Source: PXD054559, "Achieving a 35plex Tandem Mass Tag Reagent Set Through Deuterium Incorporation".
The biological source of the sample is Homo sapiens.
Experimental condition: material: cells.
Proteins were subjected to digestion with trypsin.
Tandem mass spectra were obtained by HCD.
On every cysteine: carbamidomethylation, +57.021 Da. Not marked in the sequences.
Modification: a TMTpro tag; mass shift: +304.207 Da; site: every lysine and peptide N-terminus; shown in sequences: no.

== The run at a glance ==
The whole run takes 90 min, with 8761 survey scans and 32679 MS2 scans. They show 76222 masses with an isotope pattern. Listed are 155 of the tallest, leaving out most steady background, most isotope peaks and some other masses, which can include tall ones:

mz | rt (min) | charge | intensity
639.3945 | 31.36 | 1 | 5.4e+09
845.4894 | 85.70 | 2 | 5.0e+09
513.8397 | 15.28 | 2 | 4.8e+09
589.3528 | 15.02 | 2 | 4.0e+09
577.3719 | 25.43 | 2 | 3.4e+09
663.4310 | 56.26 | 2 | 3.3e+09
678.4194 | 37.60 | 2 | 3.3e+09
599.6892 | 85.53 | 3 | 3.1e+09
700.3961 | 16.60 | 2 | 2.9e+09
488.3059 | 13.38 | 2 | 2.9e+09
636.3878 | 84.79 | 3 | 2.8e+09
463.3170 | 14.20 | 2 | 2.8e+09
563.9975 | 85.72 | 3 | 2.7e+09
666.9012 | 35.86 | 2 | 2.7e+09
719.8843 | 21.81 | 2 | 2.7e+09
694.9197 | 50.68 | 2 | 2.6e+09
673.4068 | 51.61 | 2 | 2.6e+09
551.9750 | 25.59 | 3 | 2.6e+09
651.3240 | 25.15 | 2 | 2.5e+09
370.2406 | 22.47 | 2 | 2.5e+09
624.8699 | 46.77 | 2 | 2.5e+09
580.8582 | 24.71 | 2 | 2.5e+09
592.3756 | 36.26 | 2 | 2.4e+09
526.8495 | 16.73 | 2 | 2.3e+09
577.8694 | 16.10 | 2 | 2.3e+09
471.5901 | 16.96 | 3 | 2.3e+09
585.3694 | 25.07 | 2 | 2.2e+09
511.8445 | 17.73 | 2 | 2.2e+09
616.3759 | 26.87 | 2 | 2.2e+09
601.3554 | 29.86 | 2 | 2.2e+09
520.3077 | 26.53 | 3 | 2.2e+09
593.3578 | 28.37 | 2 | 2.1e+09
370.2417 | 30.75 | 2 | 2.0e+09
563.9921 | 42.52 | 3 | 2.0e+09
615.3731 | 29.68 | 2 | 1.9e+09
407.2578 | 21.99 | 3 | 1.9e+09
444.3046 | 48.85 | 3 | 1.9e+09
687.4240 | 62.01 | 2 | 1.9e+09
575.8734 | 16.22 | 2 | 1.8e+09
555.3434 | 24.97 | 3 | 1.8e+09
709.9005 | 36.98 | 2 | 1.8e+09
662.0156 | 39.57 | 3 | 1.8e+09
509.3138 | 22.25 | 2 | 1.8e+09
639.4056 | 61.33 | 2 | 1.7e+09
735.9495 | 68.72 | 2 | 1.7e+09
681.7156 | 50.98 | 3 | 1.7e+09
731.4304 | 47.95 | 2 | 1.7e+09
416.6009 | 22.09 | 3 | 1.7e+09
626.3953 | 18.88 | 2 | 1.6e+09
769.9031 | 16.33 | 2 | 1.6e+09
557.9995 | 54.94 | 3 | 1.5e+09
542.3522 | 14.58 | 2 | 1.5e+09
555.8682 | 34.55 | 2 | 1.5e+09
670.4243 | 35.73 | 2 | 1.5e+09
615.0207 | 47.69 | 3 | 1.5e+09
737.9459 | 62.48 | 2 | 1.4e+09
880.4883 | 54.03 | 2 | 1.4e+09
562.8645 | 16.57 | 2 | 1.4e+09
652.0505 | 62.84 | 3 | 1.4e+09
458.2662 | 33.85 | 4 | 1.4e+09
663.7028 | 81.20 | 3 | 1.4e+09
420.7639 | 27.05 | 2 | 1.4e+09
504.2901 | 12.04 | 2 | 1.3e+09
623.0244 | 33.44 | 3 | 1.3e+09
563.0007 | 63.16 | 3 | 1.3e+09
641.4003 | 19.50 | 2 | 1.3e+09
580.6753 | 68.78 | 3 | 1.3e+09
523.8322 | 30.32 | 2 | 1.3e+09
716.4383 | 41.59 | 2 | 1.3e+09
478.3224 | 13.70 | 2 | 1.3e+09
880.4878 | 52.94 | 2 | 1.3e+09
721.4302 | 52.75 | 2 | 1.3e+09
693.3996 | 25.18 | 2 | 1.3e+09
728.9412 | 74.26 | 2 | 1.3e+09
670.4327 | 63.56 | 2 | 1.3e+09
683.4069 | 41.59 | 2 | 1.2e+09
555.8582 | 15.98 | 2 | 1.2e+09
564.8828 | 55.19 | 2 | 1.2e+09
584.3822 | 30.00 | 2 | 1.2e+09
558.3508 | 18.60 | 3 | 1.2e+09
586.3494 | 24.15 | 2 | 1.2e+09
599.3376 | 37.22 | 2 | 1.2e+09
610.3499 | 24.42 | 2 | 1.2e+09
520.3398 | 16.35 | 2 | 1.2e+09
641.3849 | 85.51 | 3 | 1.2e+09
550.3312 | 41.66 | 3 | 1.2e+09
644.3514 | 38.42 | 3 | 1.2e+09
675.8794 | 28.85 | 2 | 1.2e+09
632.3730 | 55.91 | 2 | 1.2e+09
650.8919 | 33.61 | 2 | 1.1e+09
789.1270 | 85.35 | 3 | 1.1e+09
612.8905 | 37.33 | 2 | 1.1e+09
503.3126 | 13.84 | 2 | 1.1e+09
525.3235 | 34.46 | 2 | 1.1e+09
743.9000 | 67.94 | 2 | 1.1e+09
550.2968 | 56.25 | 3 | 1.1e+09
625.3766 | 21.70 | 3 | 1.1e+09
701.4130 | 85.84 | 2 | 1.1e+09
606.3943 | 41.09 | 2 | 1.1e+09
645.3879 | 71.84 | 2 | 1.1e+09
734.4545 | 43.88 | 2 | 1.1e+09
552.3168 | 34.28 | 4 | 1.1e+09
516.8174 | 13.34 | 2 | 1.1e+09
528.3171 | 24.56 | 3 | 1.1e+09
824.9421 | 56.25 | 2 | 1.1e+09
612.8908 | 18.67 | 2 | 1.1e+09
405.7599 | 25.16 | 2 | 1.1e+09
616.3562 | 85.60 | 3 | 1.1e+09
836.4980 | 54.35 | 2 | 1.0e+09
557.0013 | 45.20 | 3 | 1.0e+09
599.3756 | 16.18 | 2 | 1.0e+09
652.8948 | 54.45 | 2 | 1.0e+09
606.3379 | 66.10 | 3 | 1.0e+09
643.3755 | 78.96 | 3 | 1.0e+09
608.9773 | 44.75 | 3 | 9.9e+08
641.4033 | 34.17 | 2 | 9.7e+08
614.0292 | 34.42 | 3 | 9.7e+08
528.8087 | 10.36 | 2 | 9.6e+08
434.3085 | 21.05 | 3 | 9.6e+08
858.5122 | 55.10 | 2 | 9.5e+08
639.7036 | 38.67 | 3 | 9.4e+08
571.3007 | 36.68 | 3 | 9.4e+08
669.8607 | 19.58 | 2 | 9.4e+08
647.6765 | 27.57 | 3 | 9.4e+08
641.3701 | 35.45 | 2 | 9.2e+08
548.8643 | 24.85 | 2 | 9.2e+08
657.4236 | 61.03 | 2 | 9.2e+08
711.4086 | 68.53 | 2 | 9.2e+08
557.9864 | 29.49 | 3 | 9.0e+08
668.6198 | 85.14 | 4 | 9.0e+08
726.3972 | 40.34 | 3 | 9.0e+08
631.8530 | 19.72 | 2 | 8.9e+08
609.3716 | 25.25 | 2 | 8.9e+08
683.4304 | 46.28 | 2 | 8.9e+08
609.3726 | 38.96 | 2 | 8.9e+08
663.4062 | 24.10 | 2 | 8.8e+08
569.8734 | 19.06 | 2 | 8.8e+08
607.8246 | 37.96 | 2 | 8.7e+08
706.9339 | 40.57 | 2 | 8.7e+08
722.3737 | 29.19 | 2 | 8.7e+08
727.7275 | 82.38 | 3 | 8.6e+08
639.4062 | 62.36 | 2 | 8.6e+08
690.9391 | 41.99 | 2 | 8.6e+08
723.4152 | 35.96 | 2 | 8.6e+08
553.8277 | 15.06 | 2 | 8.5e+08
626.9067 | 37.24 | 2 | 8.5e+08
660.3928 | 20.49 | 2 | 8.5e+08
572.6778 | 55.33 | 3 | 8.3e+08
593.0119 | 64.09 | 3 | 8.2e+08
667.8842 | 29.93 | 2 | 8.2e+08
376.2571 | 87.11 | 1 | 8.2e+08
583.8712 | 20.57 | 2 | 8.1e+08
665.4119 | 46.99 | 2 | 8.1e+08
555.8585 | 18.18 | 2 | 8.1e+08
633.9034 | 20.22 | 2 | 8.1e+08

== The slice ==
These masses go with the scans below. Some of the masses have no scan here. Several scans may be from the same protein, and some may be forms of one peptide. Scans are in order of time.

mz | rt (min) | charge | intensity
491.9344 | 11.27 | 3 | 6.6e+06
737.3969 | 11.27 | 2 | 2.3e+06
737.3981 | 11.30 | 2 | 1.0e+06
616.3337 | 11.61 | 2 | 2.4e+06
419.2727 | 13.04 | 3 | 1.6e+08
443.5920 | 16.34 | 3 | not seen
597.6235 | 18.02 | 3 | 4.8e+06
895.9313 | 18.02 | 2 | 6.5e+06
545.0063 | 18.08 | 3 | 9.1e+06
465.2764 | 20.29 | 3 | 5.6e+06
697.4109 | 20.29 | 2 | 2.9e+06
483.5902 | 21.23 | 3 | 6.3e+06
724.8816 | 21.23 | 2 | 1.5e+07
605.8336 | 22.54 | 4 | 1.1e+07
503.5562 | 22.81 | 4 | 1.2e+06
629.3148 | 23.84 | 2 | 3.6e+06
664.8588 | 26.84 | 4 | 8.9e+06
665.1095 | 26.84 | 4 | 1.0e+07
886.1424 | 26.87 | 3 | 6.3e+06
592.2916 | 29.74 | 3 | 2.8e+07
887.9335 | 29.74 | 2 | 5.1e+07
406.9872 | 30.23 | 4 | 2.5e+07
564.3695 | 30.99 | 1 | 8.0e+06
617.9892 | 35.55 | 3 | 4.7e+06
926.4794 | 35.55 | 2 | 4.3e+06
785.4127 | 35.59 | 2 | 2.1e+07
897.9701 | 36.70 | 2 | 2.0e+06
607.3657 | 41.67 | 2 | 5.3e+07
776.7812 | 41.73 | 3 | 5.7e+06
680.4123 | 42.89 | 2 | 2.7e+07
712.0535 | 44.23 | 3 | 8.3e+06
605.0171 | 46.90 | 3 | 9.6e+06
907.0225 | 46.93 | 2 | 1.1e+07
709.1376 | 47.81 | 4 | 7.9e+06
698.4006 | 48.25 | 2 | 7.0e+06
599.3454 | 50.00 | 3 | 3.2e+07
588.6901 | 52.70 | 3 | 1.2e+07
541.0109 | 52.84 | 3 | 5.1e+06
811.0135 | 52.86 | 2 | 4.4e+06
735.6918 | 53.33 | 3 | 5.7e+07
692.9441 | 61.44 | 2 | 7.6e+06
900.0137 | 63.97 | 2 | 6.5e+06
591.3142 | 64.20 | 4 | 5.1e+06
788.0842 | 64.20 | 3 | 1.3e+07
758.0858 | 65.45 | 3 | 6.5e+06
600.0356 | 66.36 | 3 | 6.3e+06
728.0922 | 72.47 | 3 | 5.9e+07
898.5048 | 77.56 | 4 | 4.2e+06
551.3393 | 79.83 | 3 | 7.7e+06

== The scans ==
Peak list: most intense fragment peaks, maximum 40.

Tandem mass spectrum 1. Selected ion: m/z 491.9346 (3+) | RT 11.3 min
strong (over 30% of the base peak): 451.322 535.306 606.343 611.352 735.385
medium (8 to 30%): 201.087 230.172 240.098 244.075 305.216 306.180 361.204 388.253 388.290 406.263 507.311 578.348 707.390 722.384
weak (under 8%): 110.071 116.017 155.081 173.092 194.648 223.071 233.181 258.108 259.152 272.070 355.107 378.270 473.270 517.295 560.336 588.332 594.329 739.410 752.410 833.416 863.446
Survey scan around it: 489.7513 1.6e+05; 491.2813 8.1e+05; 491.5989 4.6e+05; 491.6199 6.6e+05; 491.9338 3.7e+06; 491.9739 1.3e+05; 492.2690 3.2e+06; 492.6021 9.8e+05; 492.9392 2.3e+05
Top hit: TEAEQCK [0.99]
Protein: U5 small nuclear ribonucleoprotein 200 kDa helicase (SNRNP200, O75643)
Matched peaks: 451.322 -> y1; 611.352 -> y2; 306.180 -> y2++; 739.410 -> y3; 406.263 -> b1; 535.306 -> b2; 606.343 -> b3; 735.385 -> b4; 863.446 -> b5; 594.329 -> y2-NH3; 722.384 -> y3-NH3; 517.295 -> b2-H2O; 588.332 -> b3-H2O; 378.270 -> a1; 507.311 -> a2; 578.348 -> a3; 707.390 -> a4; 173.092 -> EA-CO internal; 201.087 -> EA internal; 240.098 -> EQ-H2O internal; 258.108 -> EQ internal; 305.216 -> intact tag

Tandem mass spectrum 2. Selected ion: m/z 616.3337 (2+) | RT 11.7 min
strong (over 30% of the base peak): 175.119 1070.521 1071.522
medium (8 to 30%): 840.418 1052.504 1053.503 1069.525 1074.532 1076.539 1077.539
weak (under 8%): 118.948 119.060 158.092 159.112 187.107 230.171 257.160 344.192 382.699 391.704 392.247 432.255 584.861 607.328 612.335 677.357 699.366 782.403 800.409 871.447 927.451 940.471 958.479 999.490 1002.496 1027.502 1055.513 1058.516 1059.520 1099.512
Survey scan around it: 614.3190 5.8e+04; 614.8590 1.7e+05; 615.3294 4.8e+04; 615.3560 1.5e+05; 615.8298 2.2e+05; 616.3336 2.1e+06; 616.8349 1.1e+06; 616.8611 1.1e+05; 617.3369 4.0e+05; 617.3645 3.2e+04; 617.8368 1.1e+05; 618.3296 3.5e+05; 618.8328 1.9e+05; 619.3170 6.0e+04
Top hit: SYGSTASVR [0.99]
Protein: LysM and putative peptidoglycan-binding domain-containing protein 2 (LYSMD2, Q8IV50)
Matched peaks: 175.119 -> y1; 432.255 -> y4; 677.357 -> y7; 840.418 -> y8; 392.247 -> b1; 612.335 -> b3; 699.366 -> b4; 800.409 -> b5; 871.447 -> b6; 958.479 -> b7; 158.092 -> y1-NH3; 257.160 -> y2-NH3; 344.192 -> y3-NH3; 782.403 -> b5-H2O; 940.471 -> b7-H2O; 607.328 -> parent-H2O++

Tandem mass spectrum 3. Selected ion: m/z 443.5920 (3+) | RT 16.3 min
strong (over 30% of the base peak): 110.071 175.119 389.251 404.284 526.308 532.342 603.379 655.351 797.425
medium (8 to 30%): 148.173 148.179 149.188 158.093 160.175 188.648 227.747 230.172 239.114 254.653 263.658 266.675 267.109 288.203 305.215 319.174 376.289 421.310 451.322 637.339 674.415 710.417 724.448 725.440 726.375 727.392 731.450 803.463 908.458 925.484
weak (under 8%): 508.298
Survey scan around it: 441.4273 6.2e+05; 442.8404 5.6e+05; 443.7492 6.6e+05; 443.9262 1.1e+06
Top hit: VQAAEHTLR [0.99]
Protein: Ubiquitin-like modifier-activating enzyme 5 (UBA5, Q9GZZ9)
Matched peaks: 175.119 -> y1; 288.203 -> y2; 389.251 -> y3; 526.308 -> y4; 263.658 -> y4++; 655.351 -> y5; 797.425 -> y7; 925.484 -> y8; 404.284 -> b1; 532.342 -> b2; 603.379 -> b3; 674.415 -> b4; 803.463 -> b5; 158.093 -> y1-NH3; 508.298 -> y4-H2O; 254.653 -> y4-H2O++; 637.339 -> y5-H2O; 319.174 -> y5-H2O++; 908.458 -> y8-NH3; 376.289 -> a1; 239.114 -> HT internal; 267.109 -> EH internal; 110.071 -> imm(H); 305.215 -> intact tag

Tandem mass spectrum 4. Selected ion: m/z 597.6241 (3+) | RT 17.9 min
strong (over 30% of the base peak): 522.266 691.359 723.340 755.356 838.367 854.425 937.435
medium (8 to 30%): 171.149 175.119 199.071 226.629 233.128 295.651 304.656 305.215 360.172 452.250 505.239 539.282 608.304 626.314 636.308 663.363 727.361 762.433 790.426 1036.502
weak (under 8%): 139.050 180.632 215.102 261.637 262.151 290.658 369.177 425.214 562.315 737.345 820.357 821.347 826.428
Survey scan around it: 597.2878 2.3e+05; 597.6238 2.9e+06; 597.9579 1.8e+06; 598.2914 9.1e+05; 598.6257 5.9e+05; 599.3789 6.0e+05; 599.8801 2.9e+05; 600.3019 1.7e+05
Top hit: M(ox)SSEVVDSNPYSR [0.99]
Protein: Ubiquitin-like modifier-activating enzyme 5 (UBA5, Q9GZZ9)
Matched peaks: 175.119 -> y1; 262.151 -> y2; 425.214 -> y3; 522.266 -> y4; 261.637 -> y4++; 636.308 -> y5; 723.340 -> y6; 838.367 -> y7; 937.435 -> y8; 1036.502 -> y9; 452.250 -> b1; 539.282 -> b2; 626.314 -> b3; 755.356 -> b4; 854.425 -> b5; 505.239 -> y4-NH3; 820.357 -> y7-H2O; 821.347 -> y7-NH3; 562.315 -> b3-CH4SO; 608.304 -> b3-H2O; 691.359 -> b4-CH4SO; 737.345 -> b4-H2O; 790.426 -> b5-CH4SO; 727.361 -> a4; 826.428 -> a5; 215.102 -> VD internal; 305.215 -> intact tag

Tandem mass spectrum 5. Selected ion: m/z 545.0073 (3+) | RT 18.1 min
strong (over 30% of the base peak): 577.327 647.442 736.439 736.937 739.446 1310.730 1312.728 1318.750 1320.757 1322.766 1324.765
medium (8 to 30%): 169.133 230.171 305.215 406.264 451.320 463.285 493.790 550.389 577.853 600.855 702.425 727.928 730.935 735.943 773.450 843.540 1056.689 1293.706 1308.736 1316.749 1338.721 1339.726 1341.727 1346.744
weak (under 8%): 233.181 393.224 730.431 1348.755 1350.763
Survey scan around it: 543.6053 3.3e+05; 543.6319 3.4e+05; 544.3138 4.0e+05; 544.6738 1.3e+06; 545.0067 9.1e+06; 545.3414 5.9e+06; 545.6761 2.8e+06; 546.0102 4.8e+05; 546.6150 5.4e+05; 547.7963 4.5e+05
Top hit: TGNPVGRPVK [0.99]
Protein: Protein FAM234B (FAM234B, A2RU67)
Matched peaks: 451.320 -> y1; 550.389 -> y2; 647.442 -> y3; 1056.689 -> y7; 406.264 -> b1; 463.285 -> b2; 577.327 -> b3; 773.450 -> b5; 493.790 -> b7++; 843.540 -> y5-NH3; 305.215 -> intact tag

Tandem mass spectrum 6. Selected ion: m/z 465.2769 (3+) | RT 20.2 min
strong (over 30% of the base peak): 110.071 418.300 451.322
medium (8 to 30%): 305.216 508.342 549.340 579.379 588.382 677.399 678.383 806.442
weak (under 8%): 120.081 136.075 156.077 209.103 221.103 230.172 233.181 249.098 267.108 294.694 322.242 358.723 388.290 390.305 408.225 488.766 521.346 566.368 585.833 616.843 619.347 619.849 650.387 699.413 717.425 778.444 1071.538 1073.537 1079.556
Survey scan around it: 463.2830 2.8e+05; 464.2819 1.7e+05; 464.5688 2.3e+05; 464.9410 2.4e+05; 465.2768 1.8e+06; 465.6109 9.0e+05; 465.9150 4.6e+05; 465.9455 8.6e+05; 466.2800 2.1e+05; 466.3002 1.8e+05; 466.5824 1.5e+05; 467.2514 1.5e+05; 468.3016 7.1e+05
Top hit: IMEHAGK [0.99]
Protein: U5 small nuclear ribonucleoprotein 200 kDa helicase (SNRNP200, O75643)
Matched peaks: 451.322 -> y1; 508.342 -> y2; 579.379 -> y3; 358.723 -> y4++; 488.766 -> y6++; 418.300 -> b1; 549.340 -> b2; 678.383 -> b3; 408.225 -> b4++; 699.413 -> y4-NH3; 390.305 -> a1; 521.346 -> a2; 650.387 -> a3; 209.103 -> HA internal; 249.098 -> EH-H2O internal; 267.108 -> EH internal; 110.071 -> imm(H); 305.216 -> intact tag

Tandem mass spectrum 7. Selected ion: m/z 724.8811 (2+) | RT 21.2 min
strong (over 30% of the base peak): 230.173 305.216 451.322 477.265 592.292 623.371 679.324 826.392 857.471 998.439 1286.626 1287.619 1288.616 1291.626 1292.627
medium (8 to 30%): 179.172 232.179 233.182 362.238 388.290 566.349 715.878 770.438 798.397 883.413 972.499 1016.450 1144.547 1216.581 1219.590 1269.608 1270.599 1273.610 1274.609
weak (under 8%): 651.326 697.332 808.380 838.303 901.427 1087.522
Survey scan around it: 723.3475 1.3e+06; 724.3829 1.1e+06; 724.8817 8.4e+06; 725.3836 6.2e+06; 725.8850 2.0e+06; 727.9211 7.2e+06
Top hit: GDDSFGDK [0.99]
Protein: Eukaryotic translation initiation factor 4B (EIF4B, P23588)
Matched peaks: 451.322 -> y1; 566.349 -> y2; 623.371 -> y3; 770.438 -> y4; 857.471 -> y5; 972.499 -> y6; 1087.522 -> y7; 362.238 -> b1; 477.265 -> b2; 592.292 -> b3; 679.324 -> b4; 826.392 -> b5; 883.413 -> b6; 998.439 -> b7; 808.380 -> b5-H2O; 651.326 -> a4; 798.397 -> a5; 715.878 -> parent-H2O++; 305.216 -> intact tag

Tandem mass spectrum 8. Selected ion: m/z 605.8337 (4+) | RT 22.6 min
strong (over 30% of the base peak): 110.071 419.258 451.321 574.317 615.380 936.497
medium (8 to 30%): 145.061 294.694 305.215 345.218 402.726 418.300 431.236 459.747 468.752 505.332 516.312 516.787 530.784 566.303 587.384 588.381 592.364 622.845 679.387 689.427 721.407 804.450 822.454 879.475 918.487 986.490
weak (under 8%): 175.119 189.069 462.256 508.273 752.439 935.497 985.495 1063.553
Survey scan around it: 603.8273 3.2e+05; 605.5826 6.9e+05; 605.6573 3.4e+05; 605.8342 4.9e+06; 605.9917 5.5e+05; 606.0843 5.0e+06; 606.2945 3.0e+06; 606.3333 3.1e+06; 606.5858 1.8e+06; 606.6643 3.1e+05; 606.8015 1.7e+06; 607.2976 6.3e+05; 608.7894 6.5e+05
Top hit: NPVHNGHALLMQDTHK [0.99]
Protein: Bifunctional 3'-phosphoadenosine 5'-phosphosulfate synthase 1 (PAPSS1, O43252)
Matched peaks: 451.321 -> y1; 588.381 -> y2; 294.694 -> y2++; 689.427 -> y3; 345.218 -> y3++; 804.450 -> y4; 402.726 -> y4++; 1063.553 -> y6; 419.258 -> b1; 516.312 -> b2; 615.380 -> b3; 752.439 -> b4; 462.256 -> b6++; 530.784 -> b7++; 566.303 -> b8++; 622.845 -> b9++; 679.387 -> b10++; 985.495 -> b15++; 587.384 -> a3; 110.071 -> imm(H); 305.215 -> intact tag

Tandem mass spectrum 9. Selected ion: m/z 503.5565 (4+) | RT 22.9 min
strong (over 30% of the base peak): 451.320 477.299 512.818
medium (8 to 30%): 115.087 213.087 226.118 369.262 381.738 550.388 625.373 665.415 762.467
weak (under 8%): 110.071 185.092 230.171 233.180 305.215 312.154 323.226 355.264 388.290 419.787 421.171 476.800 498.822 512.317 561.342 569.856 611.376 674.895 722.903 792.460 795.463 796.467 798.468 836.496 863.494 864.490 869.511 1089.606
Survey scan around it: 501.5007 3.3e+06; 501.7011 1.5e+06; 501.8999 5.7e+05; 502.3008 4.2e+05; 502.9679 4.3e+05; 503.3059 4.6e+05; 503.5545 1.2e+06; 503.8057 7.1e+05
Top hit: KTDAPQPDVK [0.99]
Protein: Calnexin (CANX, P27824)
Matched peaks: 451.320 -> y1; 550.388 -> y2; 665.415 -> y3; 762.467 -> y4; 381.738 -> y4++; 369.262 -> b1++; 419.787 -> b2++; 477.299 -> b3++; 512.818 -> b4++; 561.342 -> b5++; 625.373 -> b6++; 722.903 -> b8-NH3++; 185.092 -> PD-CO internal; 213.087 -> PD internal; 226.118 -> PQ internal; 312.154 -> PDV internal; 305.215 -> intact tag

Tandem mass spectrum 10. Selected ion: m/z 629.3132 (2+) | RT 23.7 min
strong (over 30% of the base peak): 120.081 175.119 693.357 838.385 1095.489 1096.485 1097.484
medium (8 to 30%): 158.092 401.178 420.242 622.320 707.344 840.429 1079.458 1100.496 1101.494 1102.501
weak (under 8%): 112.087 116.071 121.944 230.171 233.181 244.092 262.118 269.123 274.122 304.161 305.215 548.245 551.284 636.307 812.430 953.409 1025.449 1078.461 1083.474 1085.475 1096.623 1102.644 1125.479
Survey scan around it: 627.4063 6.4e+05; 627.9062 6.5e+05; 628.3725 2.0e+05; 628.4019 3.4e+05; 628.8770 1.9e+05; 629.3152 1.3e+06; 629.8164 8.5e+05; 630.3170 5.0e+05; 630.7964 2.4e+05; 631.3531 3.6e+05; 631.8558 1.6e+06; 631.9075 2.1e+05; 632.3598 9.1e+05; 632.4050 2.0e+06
Top hit: DMAAFNER [0.99]
Protein: NADP-dependent malic enzyme (ME1, P48163)
Matched peaks: 175.119 -> y1; 304.161 -> y2; 636.307 -> y5; 707.344 -> y6; 838.385 -> y7; 420.242 -> b1; 551.284 -> b2; 622.320 -> b3; 693.357 -> b4; 840.429 -> b5; 158.092 -> y1-NH3; 401.178 -> y3-NH3; 548.245 -> y4-NH3; 812.430 -> a5; 244.092 -> NE internal; 262.118 -> FN internal; 274.122 -> MAA internal; 112.087 -> imm(R-NH3); 120.081 -> imm(F); 305.215 -> intact tag

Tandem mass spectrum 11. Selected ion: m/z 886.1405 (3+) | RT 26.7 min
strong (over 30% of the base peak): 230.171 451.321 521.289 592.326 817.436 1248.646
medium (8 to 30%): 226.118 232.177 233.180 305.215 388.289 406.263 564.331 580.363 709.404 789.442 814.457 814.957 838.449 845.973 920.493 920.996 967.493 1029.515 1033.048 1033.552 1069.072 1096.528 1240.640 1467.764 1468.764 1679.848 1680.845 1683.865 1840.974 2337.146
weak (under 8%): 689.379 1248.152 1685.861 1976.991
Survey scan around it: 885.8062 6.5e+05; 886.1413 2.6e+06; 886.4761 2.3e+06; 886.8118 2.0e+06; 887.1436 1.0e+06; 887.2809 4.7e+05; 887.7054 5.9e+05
Top hit: TDAPQPDVKEEEEEK [0.99]
Protein: Calnexin (CANX, P27824)
Matched peaks: 451.321 -> y1; 580.363 -> y2; 709.404 -> y3; 838.449 -> y4; 967.493 -> y5; 1096.528 -> y6; 814.457 -> y8++; 920.493 -> y10++; 1033.048 -> y12++; 406.263 -> b1; 521.289 -> b2; 592.326 -> b3; 689.379 -> b4; 817.436 -> b5; 1029.515 -> b7; 564.331 -> a3; 789.442 -> a5; 226.118 -> PQ internal; 305.215 -> intact tag; 920.996 -> y10++ 13C; 1033.552 -> y12++ 13C

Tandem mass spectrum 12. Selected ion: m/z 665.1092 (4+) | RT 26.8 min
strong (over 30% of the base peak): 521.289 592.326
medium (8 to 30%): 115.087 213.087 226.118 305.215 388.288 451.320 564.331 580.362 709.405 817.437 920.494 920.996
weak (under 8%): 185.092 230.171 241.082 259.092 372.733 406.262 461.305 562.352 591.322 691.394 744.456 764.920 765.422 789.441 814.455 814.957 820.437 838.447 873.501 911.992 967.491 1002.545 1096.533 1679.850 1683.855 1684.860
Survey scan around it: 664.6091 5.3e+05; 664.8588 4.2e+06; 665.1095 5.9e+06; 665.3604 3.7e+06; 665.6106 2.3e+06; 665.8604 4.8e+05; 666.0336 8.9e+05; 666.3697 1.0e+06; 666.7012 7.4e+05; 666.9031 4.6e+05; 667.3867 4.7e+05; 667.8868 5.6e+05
Top hit: TDAPQPDVKEEEEEK isolated at M+1 [0.99]
Protein: Calnexin (CANX, P27824)
Matched peaks: 451.320 -> y1; 580.362 -> y2; 709.405 -> y3; 838.447 -> y4; 967.491 -> y5; 1096.533 -> y6; 764.920 -> y7++; 814.455 -> y8++; 920.494 -> y10++; 406.262 -> b1; 521.289 -> b2; 592.326 -> b3; 817.437 -> b5; 562.352 -> y2-H2O; 691.394 -> y3-H2O; 820.437 -> y4-H2O; 564.331 -> a3; 789.441 -> a5; 185.092 -> PD-CO internal; 213.087 -> PD internal; 226.118 -> PQ internal; 241.082 -> EE-H2O internal; 259.092 -> EE internal; 744.456 -> PDVK internal; 873.501 -> PDVKE internal; 1002.545 -> PDVKEE internal; 305.215 -> intact tag; 765.422 -> y7++ 13C; 814.957 -> y8++ 13C; 920.996 -> y10++ 13C

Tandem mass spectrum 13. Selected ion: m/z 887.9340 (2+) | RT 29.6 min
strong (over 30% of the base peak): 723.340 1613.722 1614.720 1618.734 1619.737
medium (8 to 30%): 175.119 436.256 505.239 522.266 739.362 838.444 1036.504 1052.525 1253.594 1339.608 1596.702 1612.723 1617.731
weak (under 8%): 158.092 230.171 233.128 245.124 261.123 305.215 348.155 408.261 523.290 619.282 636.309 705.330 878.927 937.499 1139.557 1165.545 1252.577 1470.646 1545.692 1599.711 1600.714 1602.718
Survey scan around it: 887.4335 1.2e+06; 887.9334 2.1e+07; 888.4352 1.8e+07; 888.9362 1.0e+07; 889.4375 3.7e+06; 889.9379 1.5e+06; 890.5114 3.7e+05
Relative to scan 4, this peptide measures about 16.00 Da lighter. Shared peaks include scan 4's y1, y4, y5, y6 and y9. Moved by the same mass: that scan's b1 to 436.256, b2 to 523.290, b4 to 739.362.
Top hit: MSSEVVDSNPYSR [0.99]
Protein: Ubiquitin-like modifier-activating enzyme 5 (UBA5, Q9GZZ9)
Matched peaks: 175.119 -> y1; 522.266 -> y4; 636.309 -> y5; 723.340 -> y6; 1036.504 -> y9; 1165.545 -> y10; 1252.577 -> y11; 1339.608 -> y12; 436.256 -> b1; 523.290 -> b2; 739.362 -> b4; 937.499 -> b6; 1052.525 -> b7; 1139.557 -> b8; 1253.594 -> b9; 158.092 -> y1-NH3; 245.124 -> y2-NH3; 505.239 -> y4-NH3; 619.282 -> y5-NH3; 705.330 -> y6-H2O; 408.261 -> a1; 878.927 -> parent-H2O++; 233.128 -> PY-CO internal; 261.123 -> PY internal; 348.155 -> PYS internal; 305.215 -> intact tag

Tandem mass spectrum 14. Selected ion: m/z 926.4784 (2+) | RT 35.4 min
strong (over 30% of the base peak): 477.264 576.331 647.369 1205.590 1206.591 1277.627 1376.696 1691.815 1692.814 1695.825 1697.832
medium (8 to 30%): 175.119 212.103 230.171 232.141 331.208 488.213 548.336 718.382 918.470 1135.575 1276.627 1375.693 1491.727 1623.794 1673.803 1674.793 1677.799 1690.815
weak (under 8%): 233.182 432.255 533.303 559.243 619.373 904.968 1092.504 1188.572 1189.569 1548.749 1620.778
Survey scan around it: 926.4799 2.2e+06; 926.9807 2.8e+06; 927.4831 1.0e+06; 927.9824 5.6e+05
Top hit: GDVAPNFEANTTVGR [0.99]
Protein: Peroxiredoxin-6 (PRDX6, P30041)
Matched peaks: 175.119 -> y1; 232.141 -> y2; 331.208 -> y3; 432.255 -> y4; 533.303 -> y5; 718.382 -> y7; 1276.627 -> y12; 1375.693 -> y13; 477.264 -> b2; 576.331 -> b3; 647.369 -> b4; 1188.572 -> b9-NH3; 548.336 -> a3; 619.373 -> a4; 488.213 -> PNFE internal; 1189.569 -> b9-NH3 13C

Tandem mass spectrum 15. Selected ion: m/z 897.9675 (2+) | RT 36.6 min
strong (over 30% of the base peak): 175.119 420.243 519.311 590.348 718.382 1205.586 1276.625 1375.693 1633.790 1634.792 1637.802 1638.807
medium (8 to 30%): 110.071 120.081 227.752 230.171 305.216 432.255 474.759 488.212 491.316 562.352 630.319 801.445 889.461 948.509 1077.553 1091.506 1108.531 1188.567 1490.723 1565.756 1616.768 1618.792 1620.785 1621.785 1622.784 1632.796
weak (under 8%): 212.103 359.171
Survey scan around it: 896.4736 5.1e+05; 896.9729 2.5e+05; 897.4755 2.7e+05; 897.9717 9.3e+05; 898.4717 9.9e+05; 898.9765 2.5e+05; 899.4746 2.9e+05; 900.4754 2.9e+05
Compared with scan 14, this peptide measures about 57.02 Da lighter. Shared peaks include scan 14's y1, y4, y7, y12 and y13. Moved by the same mass: scan 14's b2 to 420.243 (b1 here), b3 to 519.311 (b2 here), b4 to 590.348 (b3 here).
Top hit: DVAPNFEANTTVGR [0.99]
Protein: Peroxiredoxin-6 (PRDX6, P30041)
Matched peaks: 175.119 -> y1; 432.255 -> y4; 718.382 -> y7; 1108.531 -> y10; 1205.586 -> y11; 1276.625 -> y12; 1375.693 -> y13; 420.243 -> b1; 519.311 -> b2; 590.348 -> b3; 801.445 -> b5; 948.509 -> b6; 1077.553 -> b7; 630.319 -> y6-NH3; 1091.506 -> y10-NH3; 1188.567 -> y11-NH3; 491.316 -> a2; 562.352 -> a3; 889.461 -> parent-NH3++; 212.103 -> PN internal; 359.171 -> PNF internal; 488.212 -> PNFE internal; 120.081 -> imm(F); 305.216 -> intact tag

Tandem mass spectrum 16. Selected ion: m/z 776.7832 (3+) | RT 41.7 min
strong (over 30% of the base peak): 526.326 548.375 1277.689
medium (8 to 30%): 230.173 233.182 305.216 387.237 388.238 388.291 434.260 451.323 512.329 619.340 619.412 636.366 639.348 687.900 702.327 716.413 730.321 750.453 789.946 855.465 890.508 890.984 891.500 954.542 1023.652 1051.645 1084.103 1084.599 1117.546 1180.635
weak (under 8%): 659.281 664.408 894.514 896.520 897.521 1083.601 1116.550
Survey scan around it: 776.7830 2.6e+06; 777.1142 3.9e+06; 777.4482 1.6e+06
Top hit: EGQKPPEGFMAPK [0.90]
Protein: Bifunctional 3'-phosphoadenosine 5'-phosphosulfate synthase 1 (PAPSS1, O43252)
Matched peaks: 451.323 -> y1; 548.375 -> y2; 619.412 -> y3; 750.453 -> y4; 897.521 -> y5; 954.542 -> y6; 1180.635 -> y8; 1277.689 -> y9; 639.348 -> y9++; 434.260 -> b1; 619.340 -> b3; 1051.645 -> b4; 526.326 -> b4++; 687.900 -> b7++; 716.413 -> b8++; 789.946 -> b9++; 855.465 -> b10++; 890.984 -> b11++; 1023.652 -> a4; 305.216 -> intact tag

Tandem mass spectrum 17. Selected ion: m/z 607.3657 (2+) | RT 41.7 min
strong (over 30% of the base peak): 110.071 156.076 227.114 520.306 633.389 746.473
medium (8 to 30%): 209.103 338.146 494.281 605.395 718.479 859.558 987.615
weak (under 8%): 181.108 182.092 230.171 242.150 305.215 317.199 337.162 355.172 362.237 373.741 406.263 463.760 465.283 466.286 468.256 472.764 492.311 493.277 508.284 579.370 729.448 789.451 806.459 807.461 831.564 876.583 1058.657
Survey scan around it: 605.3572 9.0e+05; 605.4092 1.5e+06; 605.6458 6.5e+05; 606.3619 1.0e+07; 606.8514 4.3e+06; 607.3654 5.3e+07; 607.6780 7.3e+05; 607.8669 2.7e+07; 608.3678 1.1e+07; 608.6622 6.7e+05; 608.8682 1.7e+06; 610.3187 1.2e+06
Top hit: TNLLLQAH [0.99]
Protein: U5 small nuclear ribonucleoprotein 200 kDa helicase (SNRNP200, O75643)
Matched peaks: 156.076 -> y1; 227.114 -> y2; 355.172 -> y3; 468.256 -> y4; 406.263 -> b1; 520.306 -> b2; 633.389 -> b3; 746.473 -> b4; 859.558 -> b5; 987.615 -> b6; 1058.657 -> b7; 209.103 -> y2-H2O; 337.162 -> y3-H2O; 338.146 -> y3-NH3; 729.448 -> b4-NH3; 492.311 -> a2; 605.395 -> a3; 718.479 -> a4; 831.564 -> a5; 242.150 -> LQ internal; 110.071 -> imm(H); 305.215 -> intact tag

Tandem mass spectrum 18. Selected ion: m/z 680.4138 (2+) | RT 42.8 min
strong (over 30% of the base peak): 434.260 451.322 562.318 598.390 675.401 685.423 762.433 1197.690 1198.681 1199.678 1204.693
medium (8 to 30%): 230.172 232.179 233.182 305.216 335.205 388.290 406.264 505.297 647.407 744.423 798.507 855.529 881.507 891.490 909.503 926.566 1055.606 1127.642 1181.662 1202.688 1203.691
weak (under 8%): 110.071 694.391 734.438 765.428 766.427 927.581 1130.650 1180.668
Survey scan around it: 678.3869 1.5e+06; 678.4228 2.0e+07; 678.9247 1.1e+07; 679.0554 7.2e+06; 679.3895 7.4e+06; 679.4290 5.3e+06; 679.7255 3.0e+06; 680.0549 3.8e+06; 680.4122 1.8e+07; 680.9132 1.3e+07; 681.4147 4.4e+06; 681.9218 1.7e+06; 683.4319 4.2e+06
Top hit: EAGLSFK [0.99]
Protein: MAGUK p55 subfamily member 7 (MPP7, Q5T2T1)
Matched peaks: 451.322 -> y1; 598.390 -> y2; 685.423 -> y3; 798.507 -> y4; 855.529 -> y5; 926.566 -> y6; 434.260 -> b1; 505.297 -> b2; 562.318 -> b3; 675.401 -> b4; 762.433 -> b5; 909.503 -> b6; 744.423 -> b5-H2O; 891.490 -> b6-H2O; 406.264 -> a1; 647.407 -> a4; 734.438 -> a5; 881.507 -> a6; 305.216 -> intact tag

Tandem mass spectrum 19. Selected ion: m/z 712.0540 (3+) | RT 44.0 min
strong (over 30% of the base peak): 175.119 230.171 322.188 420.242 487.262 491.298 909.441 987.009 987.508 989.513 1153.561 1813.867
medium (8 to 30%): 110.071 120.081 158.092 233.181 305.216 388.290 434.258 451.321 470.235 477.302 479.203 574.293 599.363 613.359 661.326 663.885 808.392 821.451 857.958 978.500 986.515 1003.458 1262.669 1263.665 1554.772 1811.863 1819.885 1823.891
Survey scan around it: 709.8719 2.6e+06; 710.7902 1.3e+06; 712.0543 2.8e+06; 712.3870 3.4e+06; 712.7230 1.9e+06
Top hit: DKEPFTFSSPASGR [0.99]
Protein: Transcription initiation factor TFIID subunit 2 (TAF2, Q6P1X5)
Matched peaks: 175.119 -> y1; 487.262 -> y5; 574.293 -> y6; 661.326 -> y7; 808.392 -> y8; 909.441 -> y9; 1153.561 -> y11; 857.958 -> y13++; 420.242 -> b1; 491.298 -> b3++; 613.359 -> b5++; 663.885 -> b6++; 158.092 -> y1-NH3; 470.235 -> y5-NH3; 120.081 -> imm(F); 305.216 -> intact tag

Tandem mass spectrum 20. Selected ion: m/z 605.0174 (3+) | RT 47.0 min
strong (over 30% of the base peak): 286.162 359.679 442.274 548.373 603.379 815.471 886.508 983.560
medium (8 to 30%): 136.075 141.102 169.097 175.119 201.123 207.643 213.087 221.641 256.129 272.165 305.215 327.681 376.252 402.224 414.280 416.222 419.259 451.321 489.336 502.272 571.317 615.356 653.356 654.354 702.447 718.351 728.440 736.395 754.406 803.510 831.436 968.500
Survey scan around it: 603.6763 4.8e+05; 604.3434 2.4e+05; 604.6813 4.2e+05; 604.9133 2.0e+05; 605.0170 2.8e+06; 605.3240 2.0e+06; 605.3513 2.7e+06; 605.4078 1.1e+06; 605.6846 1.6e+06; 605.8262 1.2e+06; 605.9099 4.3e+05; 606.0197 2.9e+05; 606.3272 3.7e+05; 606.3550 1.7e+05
Top hit: ALNVTPDYSPK [0.99]
Protein: Tetratricopeptide repeat protein 5 (TTC5, Q8N0Z6)
Matched peaks: 451.321 -> y1; 548.373 -> y2; 376.252 -> b1; 489.336 -> b2; 603.379 -> b3; 702.447 -> b4; 136.075 -> imm(Y); 305.215 -> intact tag

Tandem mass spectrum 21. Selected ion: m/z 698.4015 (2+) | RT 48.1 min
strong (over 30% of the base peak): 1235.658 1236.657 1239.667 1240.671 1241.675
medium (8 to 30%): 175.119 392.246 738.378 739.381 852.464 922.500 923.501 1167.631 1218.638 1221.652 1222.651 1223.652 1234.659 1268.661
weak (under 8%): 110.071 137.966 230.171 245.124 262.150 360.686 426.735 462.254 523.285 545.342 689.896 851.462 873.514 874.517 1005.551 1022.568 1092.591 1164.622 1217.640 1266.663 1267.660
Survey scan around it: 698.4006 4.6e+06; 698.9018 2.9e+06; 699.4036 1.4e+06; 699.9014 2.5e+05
Top hit: SMSQLAVLSR [0.90]
Protein: Ubiquitin carboxyl-terminal hydrolase 47 (USP47, Q96K76)
Matched peaks: 175.119 -> y1; 262.150 -> y2; 545.342 -> y5; 873.514 -> y8; 392.246 -> b1; 523.285 -> b2; 738.378 -> b4; 851.462 -> b5; 922.500 -> b6; 245.124 -> y2-NH3

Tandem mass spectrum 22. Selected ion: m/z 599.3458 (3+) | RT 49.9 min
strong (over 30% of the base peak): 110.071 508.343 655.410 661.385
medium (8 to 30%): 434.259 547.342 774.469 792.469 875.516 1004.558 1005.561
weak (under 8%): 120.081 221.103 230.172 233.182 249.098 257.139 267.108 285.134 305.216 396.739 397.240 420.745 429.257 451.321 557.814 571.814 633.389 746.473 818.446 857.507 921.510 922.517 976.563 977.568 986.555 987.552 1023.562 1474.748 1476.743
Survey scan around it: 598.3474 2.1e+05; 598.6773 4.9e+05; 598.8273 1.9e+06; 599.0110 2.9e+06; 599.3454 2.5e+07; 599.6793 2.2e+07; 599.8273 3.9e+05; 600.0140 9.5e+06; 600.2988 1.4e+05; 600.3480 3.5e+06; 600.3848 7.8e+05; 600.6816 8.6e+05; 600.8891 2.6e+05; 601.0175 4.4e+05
Top hit: ELNLTEHFGK [0.99]
Protein: Small subunit processome component 20 homolog (UTP20, O75691)
Matched peaks: 451.321 -> y1; 508.343 -> y2; 655.410 -> y3; 792.469 -> y4; 396.739 -> y4++; 921.510 -> y5; 434.259 -> b1; 547.342 -> b2; 661.385 -> b3; 774.469 -> b4; 875.516 -> b5; 1004.558 -> b6; 857.507 -> b5-H2O; 986.555 -> b6-H2O; 633.389 -> a3; 746.473 -> a4; 976.563 -> a6; 249.098 -> EH-H2O internal; 257.139 -> HF-CO internal; 267.108 -> EH internal; 285.134 -> HF internal; 110.071 -> imm(H); 120.081 -> imm(F); 305.216 -> intact tag; 1005.561 -> b6 13C

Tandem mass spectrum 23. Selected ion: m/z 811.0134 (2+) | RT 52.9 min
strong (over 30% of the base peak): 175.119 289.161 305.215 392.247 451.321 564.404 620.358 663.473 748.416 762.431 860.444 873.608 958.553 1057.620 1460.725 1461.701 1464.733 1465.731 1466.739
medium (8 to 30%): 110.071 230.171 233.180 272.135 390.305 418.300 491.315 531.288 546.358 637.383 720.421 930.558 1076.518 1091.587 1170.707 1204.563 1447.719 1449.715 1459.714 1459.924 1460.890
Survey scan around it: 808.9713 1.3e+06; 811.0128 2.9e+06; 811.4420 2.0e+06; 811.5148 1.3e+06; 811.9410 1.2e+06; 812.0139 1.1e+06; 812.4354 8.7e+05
Top hit: SVEQPIVLK [0.99]
Protein: Ras GTPase-activating protein 3 (RASA3, Q14644)
Matched peaks: 451.321 -> y1; 564.404 -> y2; 663.473 -> y3; 873.608 -> y5; 392.247 -> b1; 491.315 -> b2; 620.358 -> b3; 748.416 -> b4; 958.553 -> b6; 1057.620 -> b7; 1170.707 -> b8; 720.421 -> a4; 930.558 -> a6; 305.215 -> intact tag
Likely also present: LQTDISELENR, charge 2, m/z 811.44; its peaks: 175.119 -> y1; 289.161 -> y2; 531.288 -> y4; 546.358 -> b2; 762.431 -> b4; 860.444 -> y7; 1076.518 -> y9; 1091.587 -> b7

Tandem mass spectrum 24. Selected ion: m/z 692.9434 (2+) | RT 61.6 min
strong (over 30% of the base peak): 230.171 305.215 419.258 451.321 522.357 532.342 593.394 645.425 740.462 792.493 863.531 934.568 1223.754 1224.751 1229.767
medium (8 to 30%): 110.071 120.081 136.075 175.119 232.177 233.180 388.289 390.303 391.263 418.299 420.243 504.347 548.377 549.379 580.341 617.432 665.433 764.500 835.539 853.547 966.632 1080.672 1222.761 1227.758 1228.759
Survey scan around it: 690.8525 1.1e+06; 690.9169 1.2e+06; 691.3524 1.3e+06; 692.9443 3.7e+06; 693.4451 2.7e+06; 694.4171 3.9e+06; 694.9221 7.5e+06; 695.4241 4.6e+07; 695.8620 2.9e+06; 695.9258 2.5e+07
Top hit: NLLFAAK [0.99]
Protein: Small subunit processome component 20 homolog (UTP20, O75691)
Matched peaks: 451.321 -> y1; 522.357 -> y2; 593.394 -> y3; 740.462 -> y4; 853.547 -> y5; 966.632 -> y6; 419.258 -> b1; 532.342 -> b2; 645.425 -> b3; 792.493 -> b4; 863.531 -> b5; 934.568 -> b6; 391.263 -> a1; 504.347 -> a2; 617.432 -> a3; 764.500 -> a4; 835.539 -> a5; 120.081 -> imm(F); 305.215 -> intact tag

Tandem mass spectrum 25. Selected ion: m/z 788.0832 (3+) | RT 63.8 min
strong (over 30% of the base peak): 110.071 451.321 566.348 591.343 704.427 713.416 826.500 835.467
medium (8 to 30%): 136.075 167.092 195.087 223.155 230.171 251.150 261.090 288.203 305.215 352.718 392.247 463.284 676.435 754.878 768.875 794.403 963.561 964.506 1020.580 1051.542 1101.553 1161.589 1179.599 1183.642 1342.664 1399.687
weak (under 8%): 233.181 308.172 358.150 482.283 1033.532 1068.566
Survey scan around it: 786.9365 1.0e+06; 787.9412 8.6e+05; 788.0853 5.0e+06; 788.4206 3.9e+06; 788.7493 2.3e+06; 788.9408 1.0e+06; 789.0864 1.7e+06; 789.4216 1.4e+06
Top hit: SAQIMESQYGHLFDK [0.99]
Protein: MAGUK p55 subfamily member 7 (MPP7, Q5T2T1)
Matched peaks: 451.321 -> y1; 566.348 -> y2; 713.416 -> y3; 826.500 -> y4; 963.561 -> y5; 482.283 -> y5++; 1020.580 -> y6; 1183.642 -> y7; 392.247 -> b1; 463.284 -> b2; 591.343 -> b3; 704.427 -> b4; 835.467 -> b5; 964.506 -> b6; 1051.542 -> b7; 1179.599 -> b8; 1342.664 -> b9; 1399.687 -> b10; 768.875 -> b11++; 1033.532 -> b7-H2O; 1161.589 -> b8-H2O; 676.435 -> a4; 167.092 -> GH-CO internal; 195.087 -> GH internal; 223.155 -> HL-CO internal; 251.150 -> HL internal; 261.090 -> ME internal; 308.172 -> GHL internal; 358.150 -> YGH internal; 110.071 -> imm(H); 136.075 -> imm(Y); 305.215 -> intact tag

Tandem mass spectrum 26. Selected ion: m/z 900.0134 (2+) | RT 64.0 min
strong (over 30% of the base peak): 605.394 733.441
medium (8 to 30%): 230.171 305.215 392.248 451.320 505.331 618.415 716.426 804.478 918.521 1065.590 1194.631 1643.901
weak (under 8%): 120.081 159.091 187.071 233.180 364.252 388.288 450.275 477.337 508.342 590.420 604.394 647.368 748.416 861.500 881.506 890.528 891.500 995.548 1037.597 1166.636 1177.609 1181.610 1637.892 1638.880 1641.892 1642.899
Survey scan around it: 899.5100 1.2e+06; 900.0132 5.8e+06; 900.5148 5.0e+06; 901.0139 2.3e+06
Top hit: SLLDANFEPGK [0.99]
Protein: Ubiquitin carboxyl-terminal hydrolase 47 (USP47, Q96K76)
Matched peaks: 451.320 -> y1; 508.342 -> y2; 605.394 -> y3; 881.506 -> y5; 995.548 -> y6; 1181.610 -> y8; 392.248 -> b1; 505.331 -> b2; 618.415 -> b3; 733.441 -> b4; 804.478 -> b5; 918.521 -> b6; 1065.590 -> b7; 1194.631 -> b8; 716.426 -> y4-H2O; 1177.609 -> b8-NH3; 364.252 -> a1; 477.337 -> a2; 590.420 -> a3; 890.528 -> a6; 1037.597 -> a7; 1166.636 -> a8; 891.500 -> parent-NH3++; 187.071 -> DA internal; 120.081 -> imm(F); 305.215 -> intact tag

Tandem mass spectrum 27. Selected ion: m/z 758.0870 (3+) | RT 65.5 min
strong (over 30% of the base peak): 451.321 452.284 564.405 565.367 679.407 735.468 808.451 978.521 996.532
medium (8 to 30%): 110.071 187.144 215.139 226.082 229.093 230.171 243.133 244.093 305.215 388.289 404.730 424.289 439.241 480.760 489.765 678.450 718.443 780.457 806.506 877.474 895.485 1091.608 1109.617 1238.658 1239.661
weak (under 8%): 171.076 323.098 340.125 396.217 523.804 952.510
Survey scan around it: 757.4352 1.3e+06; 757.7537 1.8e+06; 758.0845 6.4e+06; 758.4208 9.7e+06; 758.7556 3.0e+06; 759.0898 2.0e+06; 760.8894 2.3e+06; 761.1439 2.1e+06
Top hit: FLNESTLENNAGNLK [0.99]
Protein: Zinc finger protein 654 (ZNF654, Q8IZM8)
Matched peaks: 451.321 -> y1; 564.405 -> y2; 678.450 -> y3; 735.468 -> y4; 806.506 -> y5; 452.284 -> b1; 565.367 -> b2; 679.407 -> b3; 808.451 -> b4; 895.485 -> b5; 996.532 -> b6; 1109.617 -> b7; 1238.658 -> b8; 718.443 -> y4-NH3; 877.474 -> b5-H2O; 978.521 -> b6-H2O; 1091.608 -> b7-H2O; 424.289 -> a1; 780.457 -> a4; 187.144 -> TL-CO internal; 215.139 -> TL internal; 226.082 -> NE-H2O internal; 229.093 -> NN internal; 243.133 -> LE internal; 244.093 -> NE internal; 305.215 -> intact tag; 1239.661 -> b8 13C

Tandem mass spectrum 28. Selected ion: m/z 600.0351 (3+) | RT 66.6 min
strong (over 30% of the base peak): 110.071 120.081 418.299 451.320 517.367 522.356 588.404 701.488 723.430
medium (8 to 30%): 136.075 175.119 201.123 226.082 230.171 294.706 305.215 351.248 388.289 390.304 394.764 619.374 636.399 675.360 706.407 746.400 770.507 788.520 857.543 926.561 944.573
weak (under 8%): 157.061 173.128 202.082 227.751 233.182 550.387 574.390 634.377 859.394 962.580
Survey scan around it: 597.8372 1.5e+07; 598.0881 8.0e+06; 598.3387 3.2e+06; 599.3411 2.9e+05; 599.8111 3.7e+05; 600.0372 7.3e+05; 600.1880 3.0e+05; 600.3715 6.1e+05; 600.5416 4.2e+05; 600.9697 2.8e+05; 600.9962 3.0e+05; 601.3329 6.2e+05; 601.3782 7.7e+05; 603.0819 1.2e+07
Top hit: IVALSSSLSNAK [0.99]
Protein: U5 small nuclear ribonucleoprotein 200 kDa helicase (SNRNP200, O75643)
Matched peaks: 451.320 -> y1; 522.356 -> y2; 636.399 -> y3; 723.430 -> y4; 418.299 -> b1; 517.367 -> b2; 588.404 -> b3; 701.488 -> b4; 788.520 -> b5; 962.580 -> b7; 619.374 -> y3-NH3; 706.407 -> y4-NH3; 770.507 -> b5-H2O; 857.543 -> b6-H2O; 944.573 -> b7-H2O; 390.304 -> a1; 173.128 -> LS-CO internal; 201.123 -> LS internal; 202.082 -> SN internal; 305.215 -> intact tag

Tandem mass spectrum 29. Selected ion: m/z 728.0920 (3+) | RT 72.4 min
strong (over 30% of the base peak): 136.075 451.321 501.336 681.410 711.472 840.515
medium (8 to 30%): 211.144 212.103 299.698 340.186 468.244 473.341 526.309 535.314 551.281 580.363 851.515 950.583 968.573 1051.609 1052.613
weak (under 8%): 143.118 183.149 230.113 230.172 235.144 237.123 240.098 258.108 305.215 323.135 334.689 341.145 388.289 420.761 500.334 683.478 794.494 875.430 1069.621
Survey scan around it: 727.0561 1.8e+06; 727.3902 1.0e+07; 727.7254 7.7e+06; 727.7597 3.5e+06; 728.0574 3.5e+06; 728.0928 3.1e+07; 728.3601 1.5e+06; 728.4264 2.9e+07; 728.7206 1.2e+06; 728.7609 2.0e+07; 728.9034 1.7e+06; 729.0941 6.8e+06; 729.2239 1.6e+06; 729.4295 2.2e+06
Top hit: PVPLEQTYVGITEK [0.99]
Protein: U5 small nuclear ribonucleoprotein 200 kDa helicase (SNRNP200, O75643)
Matched peaks: 451.321 -> y1; 580.363 -> y2; 681.410 -> y3; 794.494 -> y4; 851.515 -> y5; 950.583 -> y6; 501.336 -> b2; 711.472 -> b4; 840.515 -> b5; 968.573 -> b6; 1069.621 -> b7; 1051.609 -> b7-H2O; 473.341 -> a2; 683.478 -> a4; 183.149 -> PL-CO internal; 211.144 -> PL internal; 212.103 -> QT-H2O internal; 230.113 -> QT internal; 240.098 -> EQ-H2O internal; 258.108 -> EQ internal; 340.186 -> PLE internal; 468.244 -> PLEQ internal; 136.075 -> imm(Y); 305.215 -> intact tag; 1052.613 -> b7-H2O 13C

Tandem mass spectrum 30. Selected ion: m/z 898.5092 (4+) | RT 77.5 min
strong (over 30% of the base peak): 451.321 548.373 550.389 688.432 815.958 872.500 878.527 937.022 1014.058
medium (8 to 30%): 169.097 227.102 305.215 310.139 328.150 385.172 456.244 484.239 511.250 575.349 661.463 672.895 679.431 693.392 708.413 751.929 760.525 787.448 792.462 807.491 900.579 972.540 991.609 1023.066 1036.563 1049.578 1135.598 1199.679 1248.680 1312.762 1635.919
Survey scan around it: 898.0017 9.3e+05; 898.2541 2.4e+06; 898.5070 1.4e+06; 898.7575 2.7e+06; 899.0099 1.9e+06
Top hit: YKPEFAASAGIEATAPETGVIAQEVK isolated at M+1 [0.99]
Protein: Myelin regulatory factor (MYRF, Q9Y2G1)
Matched peaks: 451.321 -> y1; 550.389 -> y2; 679.431 -> y3; 807.491 -> y4; 878.527 -> y5; 991.609 -> y6; 900.579 -> b2; 672.895 -> b6++; 708.413 -> b7++; 751.929 -> b8++; 787.448 -> b9++; 815.958 -> b10++; 872.500 -> b11++; 937.022 -> b12++; 972.540 -> b13++; 1023.066 -> b14++; 1014.058 -> b14-H2O++; 1049.578 -> b15-H2O++; 169.097 -> AP internal; 227.102 -> PE internal; 310.139 -> PET-H2O internal; 328.150 -> PET internal; 385.172 -> PETG internal; 484.239 -> PETGV internal; 305.215 -> intact tag

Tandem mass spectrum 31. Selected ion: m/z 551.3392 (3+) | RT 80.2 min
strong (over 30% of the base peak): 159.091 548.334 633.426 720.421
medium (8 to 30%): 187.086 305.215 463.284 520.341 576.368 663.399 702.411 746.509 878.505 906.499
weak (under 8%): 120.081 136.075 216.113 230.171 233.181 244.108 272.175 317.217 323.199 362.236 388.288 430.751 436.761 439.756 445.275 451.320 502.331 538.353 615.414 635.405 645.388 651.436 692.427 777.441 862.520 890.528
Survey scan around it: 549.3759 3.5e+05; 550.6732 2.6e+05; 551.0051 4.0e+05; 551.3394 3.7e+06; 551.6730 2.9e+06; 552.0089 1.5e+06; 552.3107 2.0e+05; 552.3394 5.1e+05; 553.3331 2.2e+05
Top hit: no confident match

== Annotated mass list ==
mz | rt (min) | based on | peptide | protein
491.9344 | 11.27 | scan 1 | TEAEQCK | SNRNP200
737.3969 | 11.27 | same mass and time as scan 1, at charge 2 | TEAEQCK | SNRNP200
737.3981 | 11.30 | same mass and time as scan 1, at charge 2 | TEAEQCK | SNRNP200
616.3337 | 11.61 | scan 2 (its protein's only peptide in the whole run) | SYGSTASVR | LYSMD2 (rests on one peptide)
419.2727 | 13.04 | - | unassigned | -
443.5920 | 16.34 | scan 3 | VQAAEHTLR | UBA5
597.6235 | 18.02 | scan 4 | M(ox)SSEVVDSNPYSR | UBA5
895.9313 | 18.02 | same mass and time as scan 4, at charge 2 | M(ox)SSEVVDSNPYSR | UBA5
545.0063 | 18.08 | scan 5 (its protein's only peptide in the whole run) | TGNPVGRPVK | FAM234B (rests on one peptide)
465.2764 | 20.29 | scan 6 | IMEHAGK | SNRNP200
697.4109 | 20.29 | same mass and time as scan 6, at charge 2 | IMEHAGK | SNRNP200
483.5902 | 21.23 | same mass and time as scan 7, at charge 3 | GDDSFGDK | EIF4B
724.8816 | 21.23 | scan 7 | GDDSFGDK | EIF4B
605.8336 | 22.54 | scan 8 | NPVHNGHALLMQDTHK | PAPSS1
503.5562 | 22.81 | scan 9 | KTDAPQPDVK | CANX
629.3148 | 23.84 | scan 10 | DMAAFNER | ME1
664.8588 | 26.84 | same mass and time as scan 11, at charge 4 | TDAPQPDVKEEEEEK | CANX
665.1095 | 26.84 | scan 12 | TDAPQPDVKEEEEEK isolated at M+1 | CANX
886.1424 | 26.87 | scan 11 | TDAPQPDVKEEEEEK | CANX
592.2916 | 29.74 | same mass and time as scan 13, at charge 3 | MSSEVVDSNPYSR | UBA5
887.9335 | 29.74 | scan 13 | MSSEVVDSNPYSR | UBA5
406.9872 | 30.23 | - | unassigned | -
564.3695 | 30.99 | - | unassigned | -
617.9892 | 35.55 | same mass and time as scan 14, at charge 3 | GDVAPNFEANTTVGR | PRDX6
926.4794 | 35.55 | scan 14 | GDVAPNFEANTTVGR | PRDX6
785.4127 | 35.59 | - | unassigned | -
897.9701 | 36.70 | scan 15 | DVAPNFEANTTVGR | PRDX6
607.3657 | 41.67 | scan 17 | TNLLLQAH | SNRNP200
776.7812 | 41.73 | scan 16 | EGQKPPEGFMAPK | PAPSS1
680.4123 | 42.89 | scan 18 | EAGLSFK | MPP7
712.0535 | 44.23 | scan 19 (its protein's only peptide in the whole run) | DKEPFTFSSPASGR | TAF2 (rests on one peptide)
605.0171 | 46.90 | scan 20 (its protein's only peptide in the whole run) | ALNVTPDYSPK | TTC5 (rests on one peptide)
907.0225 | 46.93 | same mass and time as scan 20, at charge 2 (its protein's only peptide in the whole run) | ALNVTPDYSPK | TTC5 (rests on one peptide)
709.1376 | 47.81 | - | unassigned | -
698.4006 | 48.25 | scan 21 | SMSQLAVLSR | USP47
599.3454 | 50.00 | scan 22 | ELNLTEHFGK | UTP20
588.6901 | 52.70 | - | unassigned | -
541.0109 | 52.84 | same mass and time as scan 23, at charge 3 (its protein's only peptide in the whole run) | SVEQPIVLK | RASA3 (rests on one peptide)
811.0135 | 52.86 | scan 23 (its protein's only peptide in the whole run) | SVEQPIVLK | RASA3 (rests on one peptide)
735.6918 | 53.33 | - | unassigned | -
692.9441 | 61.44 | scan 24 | NLLFAAK | UTP20
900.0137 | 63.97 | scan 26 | SLLDANFEPGK | USP47
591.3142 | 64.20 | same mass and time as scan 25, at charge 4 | SAQIMESQYGHLFDK | MPP7
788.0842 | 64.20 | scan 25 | SAQIMESQYGHLFDK | MPP7
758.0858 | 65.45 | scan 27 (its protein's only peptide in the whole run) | FLNESTLENNAGNLK | ZNF654 (rests on one peptide)
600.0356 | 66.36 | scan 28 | IVALSSSLSNAK | SNRNP200
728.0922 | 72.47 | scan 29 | PVPLEQTYVGITEK | SNRNP200
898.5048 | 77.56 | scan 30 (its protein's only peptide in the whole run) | YKPEFAASAGIEATAPETGVIAQEVK isolated at M+1 | MYRF (rests on one peptide)
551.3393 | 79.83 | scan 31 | unassigned | -

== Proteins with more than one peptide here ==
- Scans 1, 6, 17, 28 and 29: 5 peptides of U5 small nuclear ribonucleoprotein 200 kDa helicase (SNRNP200, O75643). These scans cover residues 682-695, 712-718, 764-770, 1487-1498 and 1891-1898 of its 2136 residues.
- Scans 3, 4 and 13: 2 peptides of Ubiquitin-like modifier-activating enzyme 5 (UBA5, Q9GZZ9). These scans cover residues 43-55 and 128-136 of its 404 residues.
- Scans 8 and 16: 2 peptides of Bifunctional 3'-phosphoadenosine 5'-phosphosulfate synthase 1 (PAPSS1, O43252). These scans cover residues 422-437 and 597-609 of its 624 residues.
- Scans 9, 11 and 12: 2 peptides of Calnexin (CANX, P27824). These scans cover residues 516-531 of its 592 residues.
- Scans 14 and 15: 2 peptides of Peroxiredoxin-6 (PRDX6, P30041). These scans cover residues 8-22 of its 224 residues.
- Scans 18 and 25: 2 peptides of MAGUK p55 subfamily member 7 (MPP7, Q5T2T1). These scans cover residues 251-257 and 527-541 of its 576 residues.
- Scans 21 and 26: 2 peptides of Ubiquitin carboxyl-terminal hydrolase 47 (USP47, Q96K76). These scans cover residues 111-121 and 1221-1230 of its 1375 residues.
- Scans 22 and 24: 2 peptides of Small subunit processome component 20 homolog (UTP20, O75691). These scans cover residues 57-66 and 2556-2562 of its 2785 residues.